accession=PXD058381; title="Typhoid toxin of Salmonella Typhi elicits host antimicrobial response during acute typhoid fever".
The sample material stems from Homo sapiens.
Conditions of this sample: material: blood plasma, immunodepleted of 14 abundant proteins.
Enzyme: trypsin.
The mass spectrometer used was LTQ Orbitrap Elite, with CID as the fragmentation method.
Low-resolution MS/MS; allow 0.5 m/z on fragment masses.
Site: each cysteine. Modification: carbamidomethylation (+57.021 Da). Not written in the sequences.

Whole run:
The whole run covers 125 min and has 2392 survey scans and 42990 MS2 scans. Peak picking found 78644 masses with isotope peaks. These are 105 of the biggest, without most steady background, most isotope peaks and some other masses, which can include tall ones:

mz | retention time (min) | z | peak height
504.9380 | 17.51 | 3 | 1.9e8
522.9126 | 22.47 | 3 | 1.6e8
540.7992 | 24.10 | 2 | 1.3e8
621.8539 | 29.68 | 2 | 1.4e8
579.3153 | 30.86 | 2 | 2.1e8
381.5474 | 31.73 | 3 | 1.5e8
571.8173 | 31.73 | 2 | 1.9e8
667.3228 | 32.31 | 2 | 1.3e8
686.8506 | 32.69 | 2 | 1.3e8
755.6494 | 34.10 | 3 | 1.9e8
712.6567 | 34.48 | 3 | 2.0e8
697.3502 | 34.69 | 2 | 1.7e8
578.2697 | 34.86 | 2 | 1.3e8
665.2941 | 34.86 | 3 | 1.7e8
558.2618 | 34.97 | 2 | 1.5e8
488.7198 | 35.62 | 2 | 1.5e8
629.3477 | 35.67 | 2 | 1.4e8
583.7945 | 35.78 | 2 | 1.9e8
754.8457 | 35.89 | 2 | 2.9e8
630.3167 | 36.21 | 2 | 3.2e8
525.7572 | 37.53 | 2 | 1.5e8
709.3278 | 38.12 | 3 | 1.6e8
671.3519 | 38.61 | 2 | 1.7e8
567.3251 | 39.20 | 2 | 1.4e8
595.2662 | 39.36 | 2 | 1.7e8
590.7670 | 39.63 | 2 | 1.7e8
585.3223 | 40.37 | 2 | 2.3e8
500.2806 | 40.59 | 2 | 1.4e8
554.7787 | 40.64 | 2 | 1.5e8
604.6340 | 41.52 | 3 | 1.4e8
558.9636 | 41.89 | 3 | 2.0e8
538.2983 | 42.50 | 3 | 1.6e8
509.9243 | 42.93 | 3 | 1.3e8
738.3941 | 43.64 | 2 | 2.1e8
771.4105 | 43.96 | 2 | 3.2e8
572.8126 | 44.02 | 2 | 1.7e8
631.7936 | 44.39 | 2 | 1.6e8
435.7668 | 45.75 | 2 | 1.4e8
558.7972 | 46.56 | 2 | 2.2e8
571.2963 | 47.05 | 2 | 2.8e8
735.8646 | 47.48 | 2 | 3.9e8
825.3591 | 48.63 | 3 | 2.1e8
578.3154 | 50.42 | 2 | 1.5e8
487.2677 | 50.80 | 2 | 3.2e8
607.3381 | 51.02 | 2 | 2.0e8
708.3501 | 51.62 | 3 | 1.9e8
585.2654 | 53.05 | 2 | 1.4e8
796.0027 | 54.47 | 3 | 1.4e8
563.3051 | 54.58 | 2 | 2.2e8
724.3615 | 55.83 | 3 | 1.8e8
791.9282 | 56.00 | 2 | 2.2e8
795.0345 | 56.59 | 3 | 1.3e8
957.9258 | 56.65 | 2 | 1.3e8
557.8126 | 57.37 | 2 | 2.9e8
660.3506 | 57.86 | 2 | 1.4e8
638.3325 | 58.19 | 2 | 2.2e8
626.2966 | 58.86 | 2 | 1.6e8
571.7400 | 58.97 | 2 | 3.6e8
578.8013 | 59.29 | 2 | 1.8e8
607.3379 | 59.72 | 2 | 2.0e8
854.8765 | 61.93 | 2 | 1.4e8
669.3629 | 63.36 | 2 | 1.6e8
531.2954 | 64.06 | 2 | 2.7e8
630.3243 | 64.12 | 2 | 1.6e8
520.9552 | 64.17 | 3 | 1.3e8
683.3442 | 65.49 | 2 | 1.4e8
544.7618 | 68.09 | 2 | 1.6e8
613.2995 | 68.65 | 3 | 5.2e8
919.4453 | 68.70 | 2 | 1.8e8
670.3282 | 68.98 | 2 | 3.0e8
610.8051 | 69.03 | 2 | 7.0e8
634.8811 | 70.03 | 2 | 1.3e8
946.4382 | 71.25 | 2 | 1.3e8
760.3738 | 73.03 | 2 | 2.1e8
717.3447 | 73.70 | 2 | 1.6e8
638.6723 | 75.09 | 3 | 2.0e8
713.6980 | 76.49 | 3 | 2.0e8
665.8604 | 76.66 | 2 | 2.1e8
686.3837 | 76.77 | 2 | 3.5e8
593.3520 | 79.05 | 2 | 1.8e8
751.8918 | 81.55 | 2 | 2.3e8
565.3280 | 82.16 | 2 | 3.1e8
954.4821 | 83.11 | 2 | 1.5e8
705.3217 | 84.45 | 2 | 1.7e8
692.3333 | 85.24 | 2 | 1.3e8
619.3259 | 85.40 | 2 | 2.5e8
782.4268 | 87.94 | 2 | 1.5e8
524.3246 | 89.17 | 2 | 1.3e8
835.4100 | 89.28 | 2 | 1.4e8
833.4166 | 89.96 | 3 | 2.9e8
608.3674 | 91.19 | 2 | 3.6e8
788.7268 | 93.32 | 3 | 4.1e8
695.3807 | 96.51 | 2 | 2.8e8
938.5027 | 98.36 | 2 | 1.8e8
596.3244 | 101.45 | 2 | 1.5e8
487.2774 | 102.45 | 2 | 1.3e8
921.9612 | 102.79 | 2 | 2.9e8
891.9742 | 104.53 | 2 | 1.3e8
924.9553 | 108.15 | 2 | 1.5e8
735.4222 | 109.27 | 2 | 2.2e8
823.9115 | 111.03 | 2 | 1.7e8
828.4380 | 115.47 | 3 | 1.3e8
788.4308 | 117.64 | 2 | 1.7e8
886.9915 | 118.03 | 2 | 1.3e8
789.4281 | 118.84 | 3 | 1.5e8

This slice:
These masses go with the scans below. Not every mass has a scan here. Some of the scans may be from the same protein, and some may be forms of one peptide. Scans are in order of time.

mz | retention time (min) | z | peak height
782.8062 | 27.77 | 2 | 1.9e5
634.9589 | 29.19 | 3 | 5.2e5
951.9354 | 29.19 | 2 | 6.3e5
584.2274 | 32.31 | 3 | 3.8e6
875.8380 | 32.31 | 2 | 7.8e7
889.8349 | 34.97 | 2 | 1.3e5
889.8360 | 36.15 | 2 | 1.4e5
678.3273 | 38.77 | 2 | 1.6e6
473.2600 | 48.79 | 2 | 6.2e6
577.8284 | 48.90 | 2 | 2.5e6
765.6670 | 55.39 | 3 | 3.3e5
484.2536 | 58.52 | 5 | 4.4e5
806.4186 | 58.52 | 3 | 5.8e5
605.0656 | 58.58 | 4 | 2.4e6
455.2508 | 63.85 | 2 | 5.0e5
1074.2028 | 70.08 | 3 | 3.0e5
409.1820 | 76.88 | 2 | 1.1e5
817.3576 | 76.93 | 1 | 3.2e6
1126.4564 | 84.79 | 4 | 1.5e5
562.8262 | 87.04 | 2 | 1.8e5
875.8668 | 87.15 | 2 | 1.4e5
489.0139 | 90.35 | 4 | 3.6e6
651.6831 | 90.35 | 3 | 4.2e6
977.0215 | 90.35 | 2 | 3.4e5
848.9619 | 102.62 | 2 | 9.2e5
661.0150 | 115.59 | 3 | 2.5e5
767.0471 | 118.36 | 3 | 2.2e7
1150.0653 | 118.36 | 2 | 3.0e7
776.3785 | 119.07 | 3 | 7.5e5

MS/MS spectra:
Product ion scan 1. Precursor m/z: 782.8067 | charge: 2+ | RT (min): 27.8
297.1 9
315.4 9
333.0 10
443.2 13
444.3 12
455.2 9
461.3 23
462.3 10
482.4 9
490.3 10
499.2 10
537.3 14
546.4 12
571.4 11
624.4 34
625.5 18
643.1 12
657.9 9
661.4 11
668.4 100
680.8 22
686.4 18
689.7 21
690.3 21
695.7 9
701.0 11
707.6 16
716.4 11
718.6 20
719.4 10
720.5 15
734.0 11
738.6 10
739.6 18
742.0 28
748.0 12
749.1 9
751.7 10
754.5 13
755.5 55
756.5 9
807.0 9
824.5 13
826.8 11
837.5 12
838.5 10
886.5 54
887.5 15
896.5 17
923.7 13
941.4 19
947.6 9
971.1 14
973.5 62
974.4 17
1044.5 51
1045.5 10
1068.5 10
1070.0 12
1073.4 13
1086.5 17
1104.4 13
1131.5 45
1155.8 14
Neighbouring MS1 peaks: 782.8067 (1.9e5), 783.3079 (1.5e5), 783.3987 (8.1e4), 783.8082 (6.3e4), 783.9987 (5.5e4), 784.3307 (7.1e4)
Ranked matches:
#1 GESCSASMMYQEGK [0.99]
From: Antithrombin-III (SERPINC1, P01008)
Labelled peaks:
461.3 → y4
624.4 → y5
755.5 → y6
886.5 → y7
973.5 → y8
1044.5 → y9
1131.5 → y10
754.5 → y13++
941.4 → b9
1104.4 → b10
661.4 → b7-H2O
1086.5 → b10-H2O
625.5 → y5 iso1
756.5 → y6 iso1
887.5 → y7 iso1
974.4 → y8 iso1
1045.5 → y9 iso1

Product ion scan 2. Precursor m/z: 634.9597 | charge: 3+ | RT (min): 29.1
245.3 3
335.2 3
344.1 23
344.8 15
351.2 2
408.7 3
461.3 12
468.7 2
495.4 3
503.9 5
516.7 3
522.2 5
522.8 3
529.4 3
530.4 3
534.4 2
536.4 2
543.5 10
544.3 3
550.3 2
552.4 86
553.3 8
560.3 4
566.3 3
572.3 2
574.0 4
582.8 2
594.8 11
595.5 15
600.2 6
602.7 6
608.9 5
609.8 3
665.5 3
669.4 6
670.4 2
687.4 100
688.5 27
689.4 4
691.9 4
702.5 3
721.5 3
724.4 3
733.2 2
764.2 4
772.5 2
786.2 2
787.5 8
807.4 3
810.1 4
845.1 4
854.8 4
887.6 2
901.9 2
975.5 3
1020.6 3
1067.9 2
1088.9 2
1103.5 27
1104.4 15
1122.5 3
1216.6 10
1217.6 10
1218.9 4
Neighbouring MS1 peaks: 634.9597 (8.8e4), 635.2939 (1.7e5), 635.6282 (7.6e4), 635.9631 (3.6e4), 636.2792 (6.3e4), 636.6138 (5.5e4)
Ranked matches:
#1 [+27.9949]-ATEDEGSEQKIPEATNR [0.35]
From: Antithrombin-III (SERPINC1, P01008), if the peptide is right
Labelled peaks:
461.3 → y4
687.4 → y6
344.1 → y6++
665.5 → y12++
787.5 → y14++
975.5 → b9
1103.5 → b10
552.4 → b10++
1216.6 → b11
608.9 → b11++
572.3 → y5-H2O
669.4 → y6-H2O
543.5 → b10-H2O++
688.5 → y6 iso1
1104.4 → b10 iso1
1217.6 → b11 iso1

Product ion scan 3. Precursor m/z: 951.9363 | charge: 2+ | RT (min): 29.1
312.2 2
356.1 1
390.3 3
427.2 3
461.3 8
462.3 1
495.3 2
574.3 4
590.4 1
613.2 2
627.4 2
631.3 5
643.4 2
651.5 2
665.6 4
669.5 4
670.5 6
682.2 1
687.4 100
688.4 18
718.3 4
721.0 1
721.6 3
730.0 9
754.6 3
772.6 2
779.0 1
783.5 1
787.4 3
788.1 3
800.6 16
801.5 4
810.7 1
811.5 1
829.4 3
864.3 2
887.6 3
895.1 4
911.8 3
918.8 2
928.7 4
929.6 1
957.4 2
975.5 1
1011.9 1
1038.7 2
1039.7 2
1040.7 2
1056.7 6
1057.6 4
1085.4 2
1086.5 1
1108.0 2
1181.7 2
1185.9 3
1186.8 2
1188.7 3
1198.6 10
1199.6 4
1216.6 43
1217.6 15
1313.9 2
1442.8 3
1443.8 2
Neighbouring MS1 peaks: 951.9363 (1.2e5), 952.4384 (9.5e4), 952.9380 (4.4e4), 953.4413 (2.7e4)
Ranked matches:
#1 [+27.9949]-ATEDEGSEQKIPEATNR [0.90]
From: Antithrombin-III (SERPINC1, P01008)
Labelled peaks:
390.3 → y3
461.3 → y4
590.4 → y5
687.4 → y6
800.6 → y7
928.7 → y8
1056.7 → y9
665.6 → y12++
730.0 → y13++
787.4 → y14++
574.3 → b5
631.3 → b6
718.3 → b7
1216.6 → b11
1442.8 → b13
669.5 → y6-H2O
670.5 → y6-NH3
1038.7 → y9-H2O
427.2 → b4-H2O
829.4 → b8-H2O
1198.6 → b11-H2O
1188.7 → a11
462.3 → y4 iso1
688.4 → y6 iso1
801.5 → y7 iso1
929.6 → y8 iso1
1057.6 → y9 iso1
1217.6 → b11 iso1
1443.8 → b13 iso1

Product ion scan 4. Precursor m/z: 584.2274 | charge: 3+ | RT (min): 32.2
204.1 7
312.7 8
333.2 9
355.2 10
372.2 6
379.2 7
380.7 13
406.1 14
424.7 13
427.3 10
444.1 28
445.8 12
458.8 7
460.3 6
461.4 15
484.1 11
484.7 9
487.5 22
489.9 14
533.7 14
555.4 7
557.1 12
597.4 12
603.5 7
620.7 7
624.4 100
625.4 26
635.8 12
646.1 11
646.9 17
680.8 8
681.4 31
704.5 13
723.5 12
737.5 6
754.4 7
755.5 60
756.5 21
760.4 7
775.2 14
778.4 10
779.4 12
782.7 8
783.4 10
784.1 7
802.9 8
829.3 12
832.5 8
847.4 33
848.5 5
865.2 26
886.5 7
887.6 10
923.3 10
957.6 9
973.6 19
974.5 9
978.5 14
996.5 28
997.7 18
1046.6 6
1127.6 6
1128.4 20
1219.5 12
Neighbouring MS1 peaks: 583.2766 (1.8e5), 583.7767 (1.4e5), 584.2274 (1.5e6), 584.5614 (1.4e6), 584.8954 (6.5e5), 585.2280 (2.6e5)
Relative to scan 1, this peptide measures about 186.06 Da heavier. Shared peaks include that scan's y4, y5, y6, y7, y8 and y13++. Moved by the same mass: scan 1's b9 to 1127.6 (b11 here).
Ranked matches:
#1 ADGESCSASMMYQEGK [0.99]
From: Antithrombin-III (SERPINC1, P01008)
Labelled peaks:
204.1 → y2
333.2 → y3
461.4 → y4
624.4 → y5
312.7 → y5++
755.5 → y6
886.5 → y7
444.1 → y7++
973.6 → y8
487.5 → y8++
754.4 → y13++
460.3 → b5
778.4 → b8
865.2 → b9
996.5 → b10
1127.6 → b11
802.9 → b15++
737.5 → y6-H2O
355.2 → b4-H2O
760.4 → b8-H2O
380.7 → b8-H2O++
847.4 → b9-H2O
489.9 → b10-H2O++
555.4 → b11-H2O++
646.1 → b12++ or y11++
625.4 → y5 iso1
756.5 → y6 iso1
848.5 → b9-H2O iso1
974.5 → y8 iso1
997.7 → b10 iso1

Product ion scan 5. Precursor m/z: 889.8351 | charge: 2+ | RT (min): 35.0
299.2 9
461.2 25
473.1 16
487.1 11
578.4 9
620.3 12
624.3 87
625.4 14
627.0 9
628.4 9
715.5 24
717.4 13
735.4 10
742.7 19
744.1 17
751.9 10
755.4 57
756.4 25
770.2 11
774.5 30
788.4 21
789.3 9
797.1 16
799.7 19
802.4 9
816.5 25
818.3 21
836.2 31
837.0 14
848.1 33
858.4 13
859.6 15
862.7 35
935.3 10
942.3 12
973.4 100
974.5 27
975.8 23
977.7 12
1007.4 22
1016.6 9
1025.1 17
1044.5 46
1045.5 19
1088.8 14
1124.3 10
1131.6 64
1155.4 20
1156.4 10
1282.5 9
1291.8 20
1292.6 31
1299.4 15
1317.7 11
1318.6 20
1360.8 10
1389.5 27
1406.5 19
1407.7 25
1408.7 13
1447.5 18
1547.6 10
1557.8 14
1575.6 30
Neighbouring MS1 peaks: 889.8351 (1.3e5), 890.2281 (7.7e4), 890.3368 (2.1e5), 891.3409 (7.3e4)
Ranked matches: no confident match

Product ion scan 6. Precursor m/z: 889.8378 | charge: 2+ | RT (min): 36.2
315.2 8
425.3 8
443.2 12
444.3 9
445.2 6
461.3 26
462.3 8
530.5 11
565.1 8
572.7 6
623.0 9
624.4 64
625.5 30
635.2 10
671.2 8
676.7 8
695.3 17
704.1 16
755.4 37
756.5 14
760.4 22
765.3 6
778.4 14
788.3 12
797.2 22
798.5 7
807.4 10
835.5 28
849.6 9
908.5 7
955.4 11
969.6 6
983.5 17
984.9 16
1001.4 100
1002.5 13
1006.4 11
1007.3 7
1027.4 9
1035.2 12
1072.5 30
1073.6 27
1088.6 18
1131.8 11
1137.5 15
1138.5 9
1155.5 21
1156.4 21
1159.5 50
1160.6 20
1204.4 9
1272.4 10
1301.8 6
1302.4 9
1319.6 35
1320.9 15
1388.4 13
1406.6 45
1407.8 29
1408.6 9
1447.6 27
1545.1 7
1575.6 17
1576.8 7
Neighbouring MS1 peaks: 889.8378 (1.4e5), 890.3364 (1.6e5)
Compared with scan 4, the neutral mass is about 28.00 Da heavier. Recurring here: scan 4's b8, y4, y5 and y6. Shifted by that mass: that scan's b11 to 1155.5, y8 to 1001.4.
Ranked matches:
#1 ADGESCSAS[+27.9949]MMYQEGK [0.90]
From: Antithrombin-III (SERPINC1, P01008)
Labelled peaks:
461.3 → y4
624.4 → y5
755.4 → y6
1001.4 → y8
1072.5 → y9
1159.5 → y10
1319.6 → y11
1406.6 → y12
704.1 → y12++
778.4 → b8
1155.5 → b11
1575.6 → b14
315.2 → y3-H2O
983.5 → y8-H2O
1301.8 → y11-H2O
760.4 → b8-H2O
1006.4 → b10-H2O
1137.5 → b11-H2O
443.2 → y4-H2O or b5-NH3
462.3 → y4 iso1
625.5 → y5 iso1
756.5 → y6 iso1
1002.5 → y8 iso1
1007.3 → b10-H2O iso1
1138.5 → b11-H2O iso1
1160.6 → y10 iso1
1407.8 → y12 iso1
1576.8 → b14 iso1

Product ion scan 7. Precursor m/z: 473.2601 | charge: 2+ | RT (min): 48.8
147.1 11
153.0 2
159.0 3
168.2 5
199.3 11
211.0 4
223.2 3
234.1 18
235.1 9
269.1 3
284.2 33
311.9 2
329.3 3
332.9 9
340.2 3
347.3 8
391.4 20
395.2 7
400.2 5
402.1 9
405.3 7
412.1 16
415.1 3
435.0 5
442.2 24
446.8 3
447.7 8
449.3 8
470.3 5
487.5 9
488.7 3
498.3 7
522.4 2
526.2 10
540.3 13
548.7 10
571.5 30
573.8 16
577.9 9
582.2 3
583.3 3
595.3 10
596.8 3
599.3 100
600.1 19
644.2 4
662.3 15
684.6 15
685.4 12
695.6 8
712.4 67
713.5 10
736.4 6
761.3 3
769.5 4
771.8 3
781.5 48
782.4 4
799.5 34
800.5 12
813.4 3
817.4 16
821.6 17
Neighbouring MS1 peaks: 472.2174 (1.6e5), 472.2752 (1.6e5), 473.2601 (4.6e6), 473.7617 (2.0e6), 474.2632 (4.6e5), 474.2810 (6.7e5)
Ranked matches:
#1 [+27.9949]-RVWELSK [0.85]
From: Antithrombin-III (SERPINC1, P01008)
Labelled peaks:
147.1 → y1
234.1 → y2
347.3 → y3
662.3 → y5
761.3 → y6
284.2 → b2
470.3 → b3
599.3 → b4
712.4 → b5
799.5 → b6
442.2 → a3
159.0 → immonium W
600.1 → b4 iso1
713.5 → b5 iso1
800.5 → b6 iso1

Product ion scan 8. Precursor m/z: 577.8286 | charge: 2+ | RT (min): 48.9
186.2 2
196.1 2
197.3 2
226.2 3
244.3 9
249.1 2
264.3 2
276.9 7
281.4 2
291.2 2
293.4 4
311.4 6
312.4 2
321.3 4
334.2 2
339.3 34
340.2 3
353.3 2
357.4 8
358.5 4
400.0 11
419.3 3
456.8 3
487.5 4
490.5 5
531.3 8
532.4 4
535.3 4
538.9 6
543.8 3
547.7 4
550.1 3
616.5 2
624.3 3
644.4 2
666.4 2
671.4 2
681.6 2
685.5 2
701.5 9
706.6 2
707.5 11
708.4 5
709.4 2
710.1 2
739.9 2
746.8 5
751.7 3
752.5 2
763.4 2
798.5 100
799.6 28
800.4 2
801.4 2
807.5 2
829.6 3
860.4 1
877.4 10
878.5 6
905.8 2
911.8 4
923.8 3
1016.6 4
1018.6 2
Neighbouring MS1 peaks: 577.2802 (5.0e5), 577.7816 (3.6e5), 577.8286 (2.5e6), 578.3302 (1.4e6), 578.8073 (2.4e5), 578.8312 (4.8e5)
Ranked matches:
#1 [+27.9949]-SKLPGIVAEGR [0.45]
#2 S[+27.9949]KLPGIVAEGR [0.35]
#3 SK[+27.9949]LPGIVAEGR [0.05]
From: Antithrombin-III (SERPINC1, P01008)
Labelled peaks, taking the likeliest candidate:
531.3 → y5
701.5 → y7
798.5 → y8
400.0 → y8++
911.8 → y9
244.3 → b2
357.4 → b3
624.3 → b6
226.2 → b2-H2O
339.3 → b3-H2O
532.4 → y5 iso1
799.6 → y8 iso1

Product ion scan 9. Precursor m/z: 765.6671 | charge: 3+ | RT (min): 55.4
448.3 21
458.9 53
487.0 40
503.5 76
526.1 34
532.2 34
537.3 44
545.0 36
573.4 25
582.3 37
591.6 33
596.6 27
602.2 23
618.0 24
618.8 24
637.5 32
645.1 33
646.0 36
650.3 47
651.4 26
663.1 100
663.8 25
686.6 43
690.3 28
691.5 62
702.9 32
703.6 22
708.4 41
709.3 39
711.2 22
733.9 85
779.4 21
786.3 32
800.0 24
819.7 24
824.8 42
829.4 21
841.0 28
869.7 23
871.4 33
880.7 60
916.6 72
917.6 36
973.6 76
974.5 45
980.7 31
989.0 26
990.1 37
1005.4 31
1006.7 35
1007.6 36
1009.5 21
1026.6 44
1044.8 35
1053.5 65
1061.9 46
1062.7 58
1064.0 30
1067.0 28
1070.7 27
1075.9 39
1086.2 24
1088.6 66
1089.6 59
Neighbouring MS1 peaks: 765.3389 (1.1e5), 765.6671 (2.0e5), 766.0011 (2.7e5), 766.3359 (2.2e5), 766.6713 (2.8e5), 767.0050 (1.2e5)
Ranked matches: unidentified

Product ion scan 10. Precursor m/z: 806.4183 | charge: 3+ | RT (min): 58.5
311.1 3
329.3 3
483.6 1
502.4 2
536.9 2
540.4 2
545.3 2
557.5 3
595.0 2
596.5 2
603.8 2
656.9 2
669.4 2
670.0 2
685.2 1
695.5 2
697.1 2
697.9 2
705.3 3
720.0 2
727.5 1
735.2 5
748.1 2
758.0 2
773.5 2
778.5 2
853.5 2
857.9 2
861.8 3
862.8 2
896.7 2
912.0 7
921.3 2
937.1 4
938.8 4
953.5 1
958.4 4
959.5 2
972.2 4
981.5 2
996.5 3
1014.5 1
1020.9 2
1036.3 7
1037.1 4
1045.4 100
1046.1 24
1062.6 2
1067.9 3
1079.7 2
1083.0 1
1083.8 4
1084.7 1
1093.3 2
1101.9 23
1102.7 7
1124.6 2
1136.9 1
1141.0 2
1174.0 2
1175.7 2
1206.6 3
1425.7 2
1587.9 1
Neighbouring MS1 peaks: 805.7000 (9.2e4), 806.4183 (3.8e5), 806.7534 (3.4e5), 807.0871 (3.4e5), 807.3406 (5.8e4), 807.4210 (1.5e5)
Ranked matches:
#1 SKLPGIVAEGRDDLYVSDAFHK [0.90]
From: Antithrombin-III (SERPINC1, P01008)
Labelled peaks:
502.4 → y4
1079.7 → y9
861.8 → y15++
996.5 → y18++
1045.4 → y19++
1101.9 → y20++
329.3 → b3
670.0 → b13++
958.4 → b18++
1067.9 → b20++
1062.6 → y9-NH3
311.1 → b3-H2O
1206.6 → b12-NH3

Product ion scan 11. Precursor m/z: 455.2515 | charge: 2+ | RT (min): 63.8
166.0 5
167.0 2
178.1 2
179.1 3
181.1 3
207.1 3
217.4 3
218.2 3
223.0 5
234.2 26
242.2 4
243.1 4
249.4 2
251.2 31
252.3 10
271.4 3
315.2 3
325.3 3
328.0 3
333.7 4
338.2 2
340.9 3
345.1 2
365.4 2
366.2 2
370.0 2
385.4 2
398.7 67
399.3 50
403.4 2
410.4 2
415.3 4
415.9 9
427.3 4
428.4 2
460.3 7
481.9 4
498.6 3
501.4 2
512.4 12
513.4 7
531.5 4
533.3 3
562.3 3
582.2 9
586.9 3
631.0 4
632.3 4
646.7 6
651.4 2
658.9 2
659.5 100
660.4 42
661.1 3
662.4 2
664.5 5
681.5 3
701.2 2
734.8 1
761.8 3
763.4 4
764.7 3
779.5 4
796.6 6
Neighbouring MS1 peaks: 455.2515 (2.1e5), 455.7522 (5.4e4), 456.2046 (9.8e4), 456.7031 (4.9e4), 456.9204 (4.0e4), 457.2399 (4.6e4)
Ranked matches:
#1 IHFFFAK [0.99]
From: Antithrombin-III (SERPINC1, P01008)
Labelled peaks:
218.2 → y2
365.4 → y3
512.4 → y4
659.5 → y5
796.6 → y6
251.2 → b2
779.5 → y6-NH3
234.2 → b2-NH3
398.7 → y6++ or b3
660.4 → y5 iso1

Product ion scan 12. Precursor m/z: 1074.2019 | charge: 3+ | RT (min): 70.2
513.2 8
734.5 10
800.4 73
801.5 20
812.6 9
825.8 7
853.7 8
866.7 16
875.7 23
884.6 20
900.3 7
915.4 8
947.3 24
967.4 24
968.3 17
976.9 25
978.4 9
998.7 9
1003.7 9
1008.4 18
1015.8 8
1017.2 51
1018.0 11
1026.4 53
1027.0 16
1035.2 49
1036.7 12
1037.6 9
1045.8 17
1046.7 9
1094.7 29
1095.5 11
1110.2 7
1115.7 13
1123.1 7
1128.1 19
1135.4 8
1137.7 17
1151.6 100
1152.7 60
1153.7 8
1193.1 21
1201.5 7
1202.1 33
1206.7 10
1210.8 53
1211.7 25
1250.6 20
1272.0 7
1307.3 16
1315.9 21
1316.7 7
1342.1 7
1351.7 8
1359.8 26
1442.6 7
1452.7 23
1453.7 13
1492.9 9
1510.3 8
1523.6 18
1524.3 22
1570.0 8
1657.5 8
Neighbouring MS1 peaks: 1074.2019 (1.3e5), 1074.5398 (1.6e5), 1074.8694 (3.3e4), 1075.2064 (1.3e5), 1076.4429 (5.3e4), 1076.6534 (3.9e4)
Ranked matches:
#1 HQGTITVNEEGTQATTVTTVGFM[+15.9949]PLSTQVR picked at isotope +1 [0.80]
#2 HQGTITVN[+0.9840]EEGTQATTVTTVGFM[+15.9949]PLSTQVR [0.05]
From: Heparin cofactor 2 (SERPIND1, P05546)
Labelled peaks, taking the likeliest candidate:
800.4 → y7
1094.7 → y9
1151.6 → y10
1250.6 → y11
1351.7 → y12
1452.7 → y13
1342.1 → y25++
884.6 → b17++
1035.2 → b20++
1210.8 → b23++
1315.9 → b25++
1523.6 → b29++
825.8 → b16-H2O++
1128.1 → b22-H2O++
1201.5 → b23-H2O++
801.5 → y7 iso1
1095.5 → y9 iso1
1152.7 → y10 iso1
1453.7 → y13 iso1

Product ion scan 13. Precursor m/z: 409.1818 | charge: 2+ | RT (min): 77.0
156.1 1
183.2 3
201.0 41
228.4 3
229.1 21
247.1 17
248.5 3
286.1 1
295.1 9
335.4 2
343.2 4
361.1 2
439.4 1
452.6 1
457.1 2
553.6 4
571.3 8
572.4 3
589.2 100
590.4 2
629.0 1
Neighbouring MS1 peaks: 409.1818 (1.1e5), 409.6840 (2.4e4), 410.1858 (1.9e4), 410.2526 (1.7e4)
Ranked matches:
#1 DIPMNPM [0.95]
From: Antithrombin-III (SERPINC1, P01008)
Labelled peaks:
247.1 → y2
361.1 → y3
589.2 → y5
229.1 → b2
457.1 → b4
571.3 → b5
343.2 → y3-H2O
201.0 → a2
572.4 → b5 iso1
590.4 → y5 iso1

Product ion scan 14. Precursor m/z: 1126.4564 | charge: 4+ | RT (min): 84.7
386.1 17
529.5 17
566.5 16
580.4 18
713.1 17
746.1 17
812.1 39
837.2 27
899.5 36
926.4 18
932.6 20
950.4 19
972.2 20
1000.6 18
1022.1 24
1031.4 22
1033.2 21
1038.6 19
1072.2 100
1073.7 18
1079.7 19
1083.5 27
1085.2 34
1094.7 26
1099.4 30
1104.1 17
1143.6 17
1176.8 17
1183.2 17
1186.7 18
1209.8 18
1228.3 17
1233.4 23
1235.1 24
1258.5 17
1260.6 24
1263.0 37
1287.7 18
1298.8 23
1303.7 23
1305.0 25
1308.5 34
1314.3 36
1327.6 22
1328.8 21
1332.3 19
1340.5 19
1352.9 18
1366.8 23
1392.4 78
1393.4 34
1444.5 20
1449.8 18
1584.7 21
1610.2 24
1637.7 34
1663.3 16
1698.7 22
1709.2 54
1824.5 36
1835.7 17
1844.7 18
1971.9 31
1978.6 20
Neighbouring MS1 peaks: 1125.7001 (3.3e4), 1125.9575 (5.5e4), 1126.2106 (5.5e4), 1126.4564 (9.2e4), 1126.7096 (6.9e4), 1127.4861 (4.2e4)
Ranked matches: unassigned

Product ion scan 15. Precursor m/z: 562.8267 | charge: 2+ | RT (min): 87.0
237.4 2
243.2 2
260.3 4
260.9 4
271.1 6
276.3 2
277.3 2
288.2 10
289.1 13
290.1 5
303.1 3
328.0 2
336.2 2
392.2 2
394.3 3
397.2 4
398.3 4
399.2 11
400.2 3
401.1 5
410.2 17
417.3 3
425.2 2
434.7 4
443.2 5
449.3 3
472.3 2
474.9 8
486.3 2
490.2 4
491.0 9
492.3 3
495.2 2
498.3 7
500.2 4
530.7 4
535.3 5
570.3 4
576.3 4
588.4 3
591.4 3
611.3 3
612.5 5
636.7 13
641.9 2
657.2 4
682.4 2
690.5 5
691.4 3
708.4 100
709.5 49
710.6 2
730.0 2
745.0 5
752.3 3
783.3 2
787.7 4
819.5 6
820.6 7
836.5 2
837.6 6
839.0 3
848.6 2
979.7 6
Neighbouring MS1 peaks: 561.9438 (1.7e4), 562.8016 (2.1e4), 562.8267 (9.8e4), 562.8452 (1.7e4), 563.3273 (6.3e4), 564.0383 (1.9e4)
Ranked matches:
#1 [+27.9949]-LFQPLTHLK [0.75]
From: Carboxypeptidase N subunit 2 (CPN2, P22792), if the peptide is right
Labelled peaks:
260.3 → y2
397.2 → y3
498.3 → y4
611.3 → y5
708.4 → y6
289.1 → b2
417.3 → b3
690.5 → y6-H2O
819.5 → y7-NH3
271.1 → b2-H2O
399.2 → b3-H2O
410.2 → y7-H2O++ or y7-NH3++
709.5 → y6 iso1

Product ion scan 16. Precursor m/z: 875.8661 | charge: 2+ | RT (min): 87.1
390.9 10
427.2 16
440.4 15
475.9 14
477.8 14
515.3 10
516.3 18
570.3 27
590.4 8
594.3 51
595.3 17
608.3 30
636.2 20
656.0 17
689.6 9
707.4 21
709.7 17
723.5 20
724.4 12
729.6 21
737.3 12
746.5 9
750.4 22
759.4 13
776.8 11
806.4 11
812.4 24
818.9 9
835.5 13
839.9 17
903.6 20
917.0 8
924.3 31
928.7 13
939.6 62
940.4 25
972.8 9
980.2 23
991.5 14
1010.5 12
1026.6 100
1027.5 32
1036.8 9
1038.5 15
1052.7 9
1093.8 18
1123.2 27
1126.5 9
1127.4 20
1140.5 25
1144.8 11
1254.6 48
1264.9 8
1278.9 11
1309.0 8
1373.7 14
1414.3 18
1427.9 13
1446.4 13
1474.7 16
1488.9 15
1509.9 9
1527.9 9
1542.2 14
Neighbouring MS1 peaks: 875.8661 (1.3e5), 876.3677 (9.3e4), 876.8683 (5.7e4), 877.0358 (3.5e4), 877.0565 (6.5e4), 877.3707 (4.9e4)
Ranked matches:
#1 EGFYDLSSEDPFGCK [0.99]
From: Laminin subunit beta-1 (LAMB1, P07942)
Labelled peaks:
608.3 → y5
723.5 → y6
939.6 → y8
1026.6 → y9
570.3 → y10++
1254.6 → y11
709.7 → y12++
812.4 → b7
590.4 → y5-H2O
835.5 → y7-NH3
594.3 → b5-H2O
707.4 → b6-H2O
1010.5 → b9-H2O
595.3 → b5-H2O iso1
724.4 → y6 iso1
940.4 → y8 iso1
1027.5 → y9 iso1

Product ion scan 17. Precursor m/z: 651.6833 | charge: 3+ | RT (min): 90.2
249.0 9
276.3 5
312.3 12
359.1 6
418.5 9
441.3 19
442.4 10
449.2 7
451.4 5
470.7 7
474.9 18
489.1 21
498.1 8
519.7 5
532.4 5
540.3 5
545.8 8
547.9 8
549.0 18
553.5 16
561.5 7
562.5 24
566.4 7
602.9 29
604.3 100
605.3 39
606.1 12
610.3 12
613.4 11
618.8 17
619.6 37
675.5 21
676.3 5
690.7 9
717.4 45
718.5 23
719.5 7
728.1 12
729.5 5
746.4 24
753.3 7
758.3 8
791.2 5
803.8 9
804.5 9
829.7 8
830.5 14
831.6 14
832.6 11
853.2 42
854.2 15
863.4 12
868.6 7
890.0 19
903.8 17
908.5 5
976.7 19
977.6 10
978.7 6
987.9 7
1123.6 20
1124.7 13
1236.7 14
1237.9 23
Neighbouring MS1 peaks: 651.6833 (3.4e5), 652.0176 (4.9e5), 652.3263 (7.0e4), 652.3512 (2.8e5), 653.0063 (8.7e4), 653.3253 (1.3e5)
Ranked matches:
#1 FTVDRPFLFLIYEHR [0.99]
From: Heparin cofactor 2 (SERPIND1, P05546)
Labelled peaks:
312.3 → y2
441.3 → y3
604.3 → y4
717.4 → y5
830.5 → y6
545.8 → y8++
619.6 → y9++
746.4 → y11++
803.8 → y12++
853.2 → y13++
903.8 → y14++
602.9 → y14+++
249.0 → b2
863.4 → b7
976.7 → b8
1123.6 → b9
562.5 → b9++
1236.7 → b10
675.5 → b11++
890.0 → b14++
553.5 → b9-H2O++
489.1 → b8++ or y7++
605.3 → y4 iso1
718.5 → y5 iso1
1124.7 → b9 iso1

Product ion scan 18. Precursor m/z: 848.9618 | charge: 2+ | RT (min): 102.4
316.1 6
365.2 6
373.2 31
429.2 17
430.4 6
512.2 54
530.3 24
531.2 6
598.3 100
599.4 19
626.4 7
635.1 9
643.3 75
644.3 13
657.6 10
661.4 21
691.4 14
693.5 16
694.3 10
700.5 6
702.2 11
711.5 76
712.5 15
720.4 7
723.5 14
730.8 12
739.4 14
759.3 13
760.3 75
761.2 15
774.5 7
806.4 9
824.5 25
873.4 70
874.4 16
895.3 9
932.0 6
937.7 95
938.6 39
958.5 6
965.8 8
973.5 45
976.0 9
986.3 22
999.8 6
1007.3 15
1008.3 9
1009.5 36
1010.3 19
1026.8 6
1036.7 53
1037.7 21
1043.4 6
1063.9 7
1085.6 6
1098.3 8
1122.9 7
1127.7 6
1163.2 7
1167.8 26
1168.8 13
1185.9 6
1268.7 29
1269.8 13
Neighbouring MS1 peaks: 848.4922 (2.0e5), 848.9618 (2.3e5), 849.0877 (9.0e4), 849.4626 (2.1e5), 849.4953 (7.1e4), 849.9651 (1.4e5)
Ranked matches:
#1 [+27.9949]-GDDITMVLILPKPEK [0.90]
From: Antithrombin-III (SERPINC1, P01008)
Labelled peaks:
373.2 → y3
598.3 → y5
711.5 → y6
824.5 → y7
937.7 → y8
1036.7 → y9
1167.8 → y10
1268.7 → y11
635.1 → y11++
691.4 → y12++
316.1 → b3
429.2 → b4
530.3 → b5
661.4 → b6
760.3 → b7
873.4 → b8
986.3 → b9
693.5 → y6-H2O
512.2 → b5-H2O
643.3 → b6-H2O
958.5 → a9
806.4 → y14++ or y7-H2O
531.2 → b5 iso1
599.4 → y5 iso1
644.3 → b6-H2O iso1
712.5 → y6 iso1
761.2 → b7 iso1
874.4 → b8 iso1
938.6 → y8 iso1
1037.7 → y9 iso1
1168.8 → y10 iso1
1269.8 → y11 iso1

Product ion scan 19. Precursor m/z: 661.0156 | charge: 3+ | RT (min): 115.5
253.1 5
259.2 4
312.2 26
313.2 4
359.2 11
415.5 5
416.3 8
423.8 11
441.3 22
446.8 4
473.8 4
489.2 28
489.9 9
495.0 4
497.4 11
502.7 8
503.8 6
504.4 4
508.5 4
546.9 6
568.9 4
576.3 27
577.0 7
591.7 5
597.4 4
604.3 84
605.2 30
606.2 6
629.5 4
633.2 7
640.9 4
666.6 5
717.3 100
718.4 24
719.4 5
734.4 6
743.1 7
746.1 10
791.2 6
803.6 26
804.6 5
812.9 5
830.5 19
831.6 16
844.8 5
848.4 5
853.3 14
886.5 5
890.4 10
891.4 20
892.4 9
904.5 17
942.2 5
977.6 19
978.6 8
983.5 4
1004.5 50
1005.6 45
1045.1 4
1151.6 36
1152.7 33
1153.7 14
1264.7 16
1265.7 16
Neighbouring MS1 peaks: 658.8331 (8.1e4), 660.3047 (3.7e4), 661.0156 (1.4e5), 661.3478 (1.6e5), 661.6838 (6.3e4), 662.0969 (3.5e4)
Relative to scan 17, this peptide measures about 28.00 Da heavier. Recurring here: that scan's y2, y3, y4, y5, y6, y11++, y12++ and y13++. Moved by the same mass, divided by the ion's charge: scan 17's b7 to 891.4, b8 to 1004.5, b9 to 1151.6, b9++ to 576.3, b10 to 1264.7.
Ranked matches:
#1 [+27.9949]-FTVDRPFLFLIYEHR [0.80]
#2 FT[+27.9949]VDRPFLFLIYEHR [0.10]
From: Heparin cofactor 2 (SERPIND1, P05546)
Labelled peaks, taking the likeliest candidate:
312.2 → y2
441.3 → y3
604.3 → y4
717.3 → y5
830.5 → y6
977.6 → y7
489.2 → y7++
746.1 → y11++
803.6 → y12++
853.3 → y13++
891.4 → b7
1004.5 → b8
502.7 → b8++
1151.6 → b9
576.3 → b9++
1264.7 → b10
259.2 → b2-H2O
359.2 → y5++ or b3-NH3
605.2 → y4 iso1
718.4 → y5 iso1
892.4 → b7 iso1
978.6 → y7 iso1
1152.7 → b9 iso1

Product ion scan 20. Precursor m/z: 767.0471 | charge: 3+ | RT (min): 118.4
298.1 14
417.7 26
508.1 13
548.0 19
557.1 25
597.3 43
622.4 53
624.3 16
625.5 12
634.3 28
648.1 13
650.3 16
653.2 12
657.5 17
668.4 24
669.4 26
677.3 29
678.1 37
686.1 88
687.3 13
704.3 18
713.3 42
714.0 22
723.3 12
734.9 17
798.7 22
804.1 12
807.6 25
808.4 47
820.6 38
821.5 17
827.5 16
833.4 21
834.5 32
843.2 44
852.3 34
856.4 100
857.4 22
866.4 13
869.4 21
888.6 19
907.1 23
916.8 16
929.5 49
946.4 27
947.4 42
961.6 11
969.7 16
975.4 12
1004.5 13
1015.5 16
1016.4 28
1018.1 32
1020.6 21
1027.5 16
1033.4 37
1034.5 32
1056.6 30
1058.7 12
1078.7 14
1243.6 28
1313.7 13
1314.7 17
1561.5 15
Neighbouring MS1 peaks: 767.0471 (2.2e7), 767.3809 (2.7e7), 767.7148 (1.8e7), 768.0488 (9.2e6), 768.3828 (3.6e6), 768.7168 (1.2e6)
Ranked matches:
#1 NDNDNIFLSPLSISTAFAMTK [0.90]
From: Antithrombin-III (SERPINC1, P01008)
Labelled peaks:
597.3 → y5
668.4 → y6
856.4 → y8
1056.6 → y10
634.3 → y12++
677.3 → y13++
686.1 → b6
833.4 → b7
946.4 → b8
1033.4 → b9
1243.6 → b11
622.4 → b11++
852.3 → b16++
650.3 → y6-H2O
1015.5 → b9-H2O
1016.4 → b9-NH3
713.3 → b13-H2O++
807.6 → y15++ or b15-H2O++
969.7 → y18-H2O++ or y9
687.3 → b6 iso1
857.4 → y8 iso1

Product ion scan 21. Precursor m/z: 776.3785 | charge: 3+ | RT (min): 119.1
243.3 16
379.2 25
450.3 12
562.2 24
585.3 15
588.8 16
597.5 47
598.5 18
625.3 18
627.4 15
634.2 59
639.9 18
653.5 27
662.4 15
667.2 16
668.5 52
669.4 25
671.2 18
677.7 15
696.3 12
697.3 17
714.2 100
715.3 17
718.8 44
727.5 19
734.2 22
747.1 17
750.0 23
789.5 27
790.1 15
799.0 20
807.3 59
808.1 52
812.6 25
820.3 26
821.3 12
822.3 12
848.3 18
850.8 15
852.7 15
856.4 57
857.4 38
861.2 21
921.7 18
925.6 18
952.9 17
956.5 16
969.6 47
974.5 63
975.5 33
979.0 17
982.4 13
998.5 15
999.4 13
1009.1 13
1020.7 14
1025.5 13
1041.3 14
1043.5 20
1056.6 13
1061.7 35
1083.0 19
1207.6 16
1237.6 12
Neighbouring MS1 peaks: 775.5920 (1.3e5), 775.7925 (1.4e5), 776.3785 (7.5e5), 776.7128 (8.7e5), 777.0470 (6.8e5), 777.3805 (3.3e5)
Compared with scan 20, this peptide measures about 27.99 Da heavier. The peaks in common include that scan's y5, y6, y8, y10, y12++ and y13++. Shifted by that mass: that scan's b6 to 714.2, b8 to 974.5, b9 to 1061.7.
Ranked matches:
#1 [+27.9949]-NDNDNIFLSPLSISTAFAMTK [0.80]
From: Antithrombin-III (SERPINC1, P01008), if the peptide is right
Labelled peaks:
379.2 → y3
450.3 → y4
597.5 → y5
668.5 → y6
856.4 → y8
969.6 → y9
1056.6 → y10
585.3 → y11++
634.2 → y12++
677.7 → y13++
734.2 → y14++
807.3 → y15++
714.2 → b6
974.5 → b8
1061.7 → b9
696.3 → b6-H2O
697.3 → b6-NH3
956.5 → b8-H2O
1043.5 → b9-H2O
627.4 → b11-H2O++
727.5 → b13-H2O++
598.5 → y5 iso1
669.4 → y6 iso1
715.3 → b6 iso1
857.4 → y8 iso1
975.5 → b8 iso1

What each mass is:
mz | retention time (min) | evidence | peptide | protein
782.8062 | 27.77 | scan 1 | GESCSASMMYQEGK | SERPINC1
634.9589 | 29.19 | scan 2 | [+27.9949]-ATEDEGSEQKIPEATNR (only a guess) | SERPINC1, if the peptide is right
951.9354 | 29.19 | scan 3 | [+27.9949]-ATEDEGSEQKIPEATNR | SERPINC1
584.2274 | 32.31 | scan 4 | ADGESCSASMMYQEGK | SERPINC1
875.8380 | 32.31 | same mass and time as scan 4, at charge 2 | ADGESCSASMMYQEGK | SERPINC1
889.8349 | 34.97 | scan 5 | not assigned | -
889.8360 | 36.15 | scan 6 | ADGESCSAS[+27.9949]MMYQEGK | SERPINC1
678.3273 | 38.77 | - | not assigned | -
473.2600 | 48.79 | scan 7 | [+27.9949]-RVWELSK | SERPINC1
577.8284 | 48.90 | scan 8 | [+27.9949]-SKLPGIVAEGR (site uncertain) | SERPINC1
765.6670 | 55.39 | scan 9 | not assigned | -
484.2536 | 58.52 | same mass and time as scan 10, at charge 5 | SKLPGIVAEGRDDLYVSDAFHK | SERPINC1
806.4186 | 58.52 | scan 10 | SKLPGIVAEGRDDLYVSDAFHK | SERPINC1
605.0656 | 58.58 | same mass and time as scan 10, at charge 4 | SKLPGIVAEGRDDLYVSDAFHK | SERPINC1
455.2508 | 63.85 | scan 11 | IHFFFAK | SERPINC1
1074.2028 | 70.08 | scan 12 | HQGTITVNEEGTQATTVTTVGFM[+15.9949]PLSTQVR picked at isotope +1 (modification uncertain) | SERPIND1
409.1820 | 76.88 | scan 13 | DIPMNPM | SERPINC1
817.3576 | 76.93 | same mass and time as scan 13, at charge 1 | DIPMNPM | SERPINC1
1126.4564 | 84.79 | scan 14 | not assigned | -
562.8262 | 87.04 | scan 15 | [+27.9949]-LFQPLTHLK (uncertain) | CPN2, if the peptide is right
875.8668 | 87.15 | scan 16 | EGFYDLSSEDPFGCK | LAMB1
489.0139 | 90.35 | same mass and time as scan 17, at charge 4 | FTVDRPFLFLIYEHR | SERPIND1
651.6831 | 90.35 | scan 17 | FTVDRPFLFLIYEHR | SERPIND1
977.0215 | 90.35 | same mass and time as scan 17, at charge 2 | FTVDRPFLFLIYEHR | SERPIND1
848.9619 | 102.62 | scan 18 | [+27.9949]-GDDITMVLILPKPEK | SERPINC1
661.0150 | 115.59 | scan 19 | [+27.9949]-FTVDRPFLFLIYEHR (site uncertain) | SERPIND1
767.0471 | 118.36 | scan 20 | NDNDNIFLSPLSISTAFAMTK | SERPINC1
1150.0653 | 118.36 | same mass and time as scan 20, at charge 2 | NDNDNIFLSPLSISTAFAMTK | SERPINC1
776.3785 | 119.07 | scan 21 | [+27.9949]-NDNDNIFLSPLSISTAFAMTK (uncertain) | SERPINC1, if the peptide is right

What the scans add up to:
- Scans 1, 3, 4, 6, 7, 8, 10, 11, 13, 18 and 20: 10 peptides of Antithrombin-III (SERPINC1, P01008). These scans cover residues 46-52, 62-85, 103-123, 151-157, 274-289, 308-322 and 381-402 of its 464 residues. Scans 2 and 21 may belong here too.
- Scans 12, 17 and 19: 2 peptides of Heparin cofactor 2 (SERPIND1, P05546). These scans cover residues 439-483 of its 499 residues.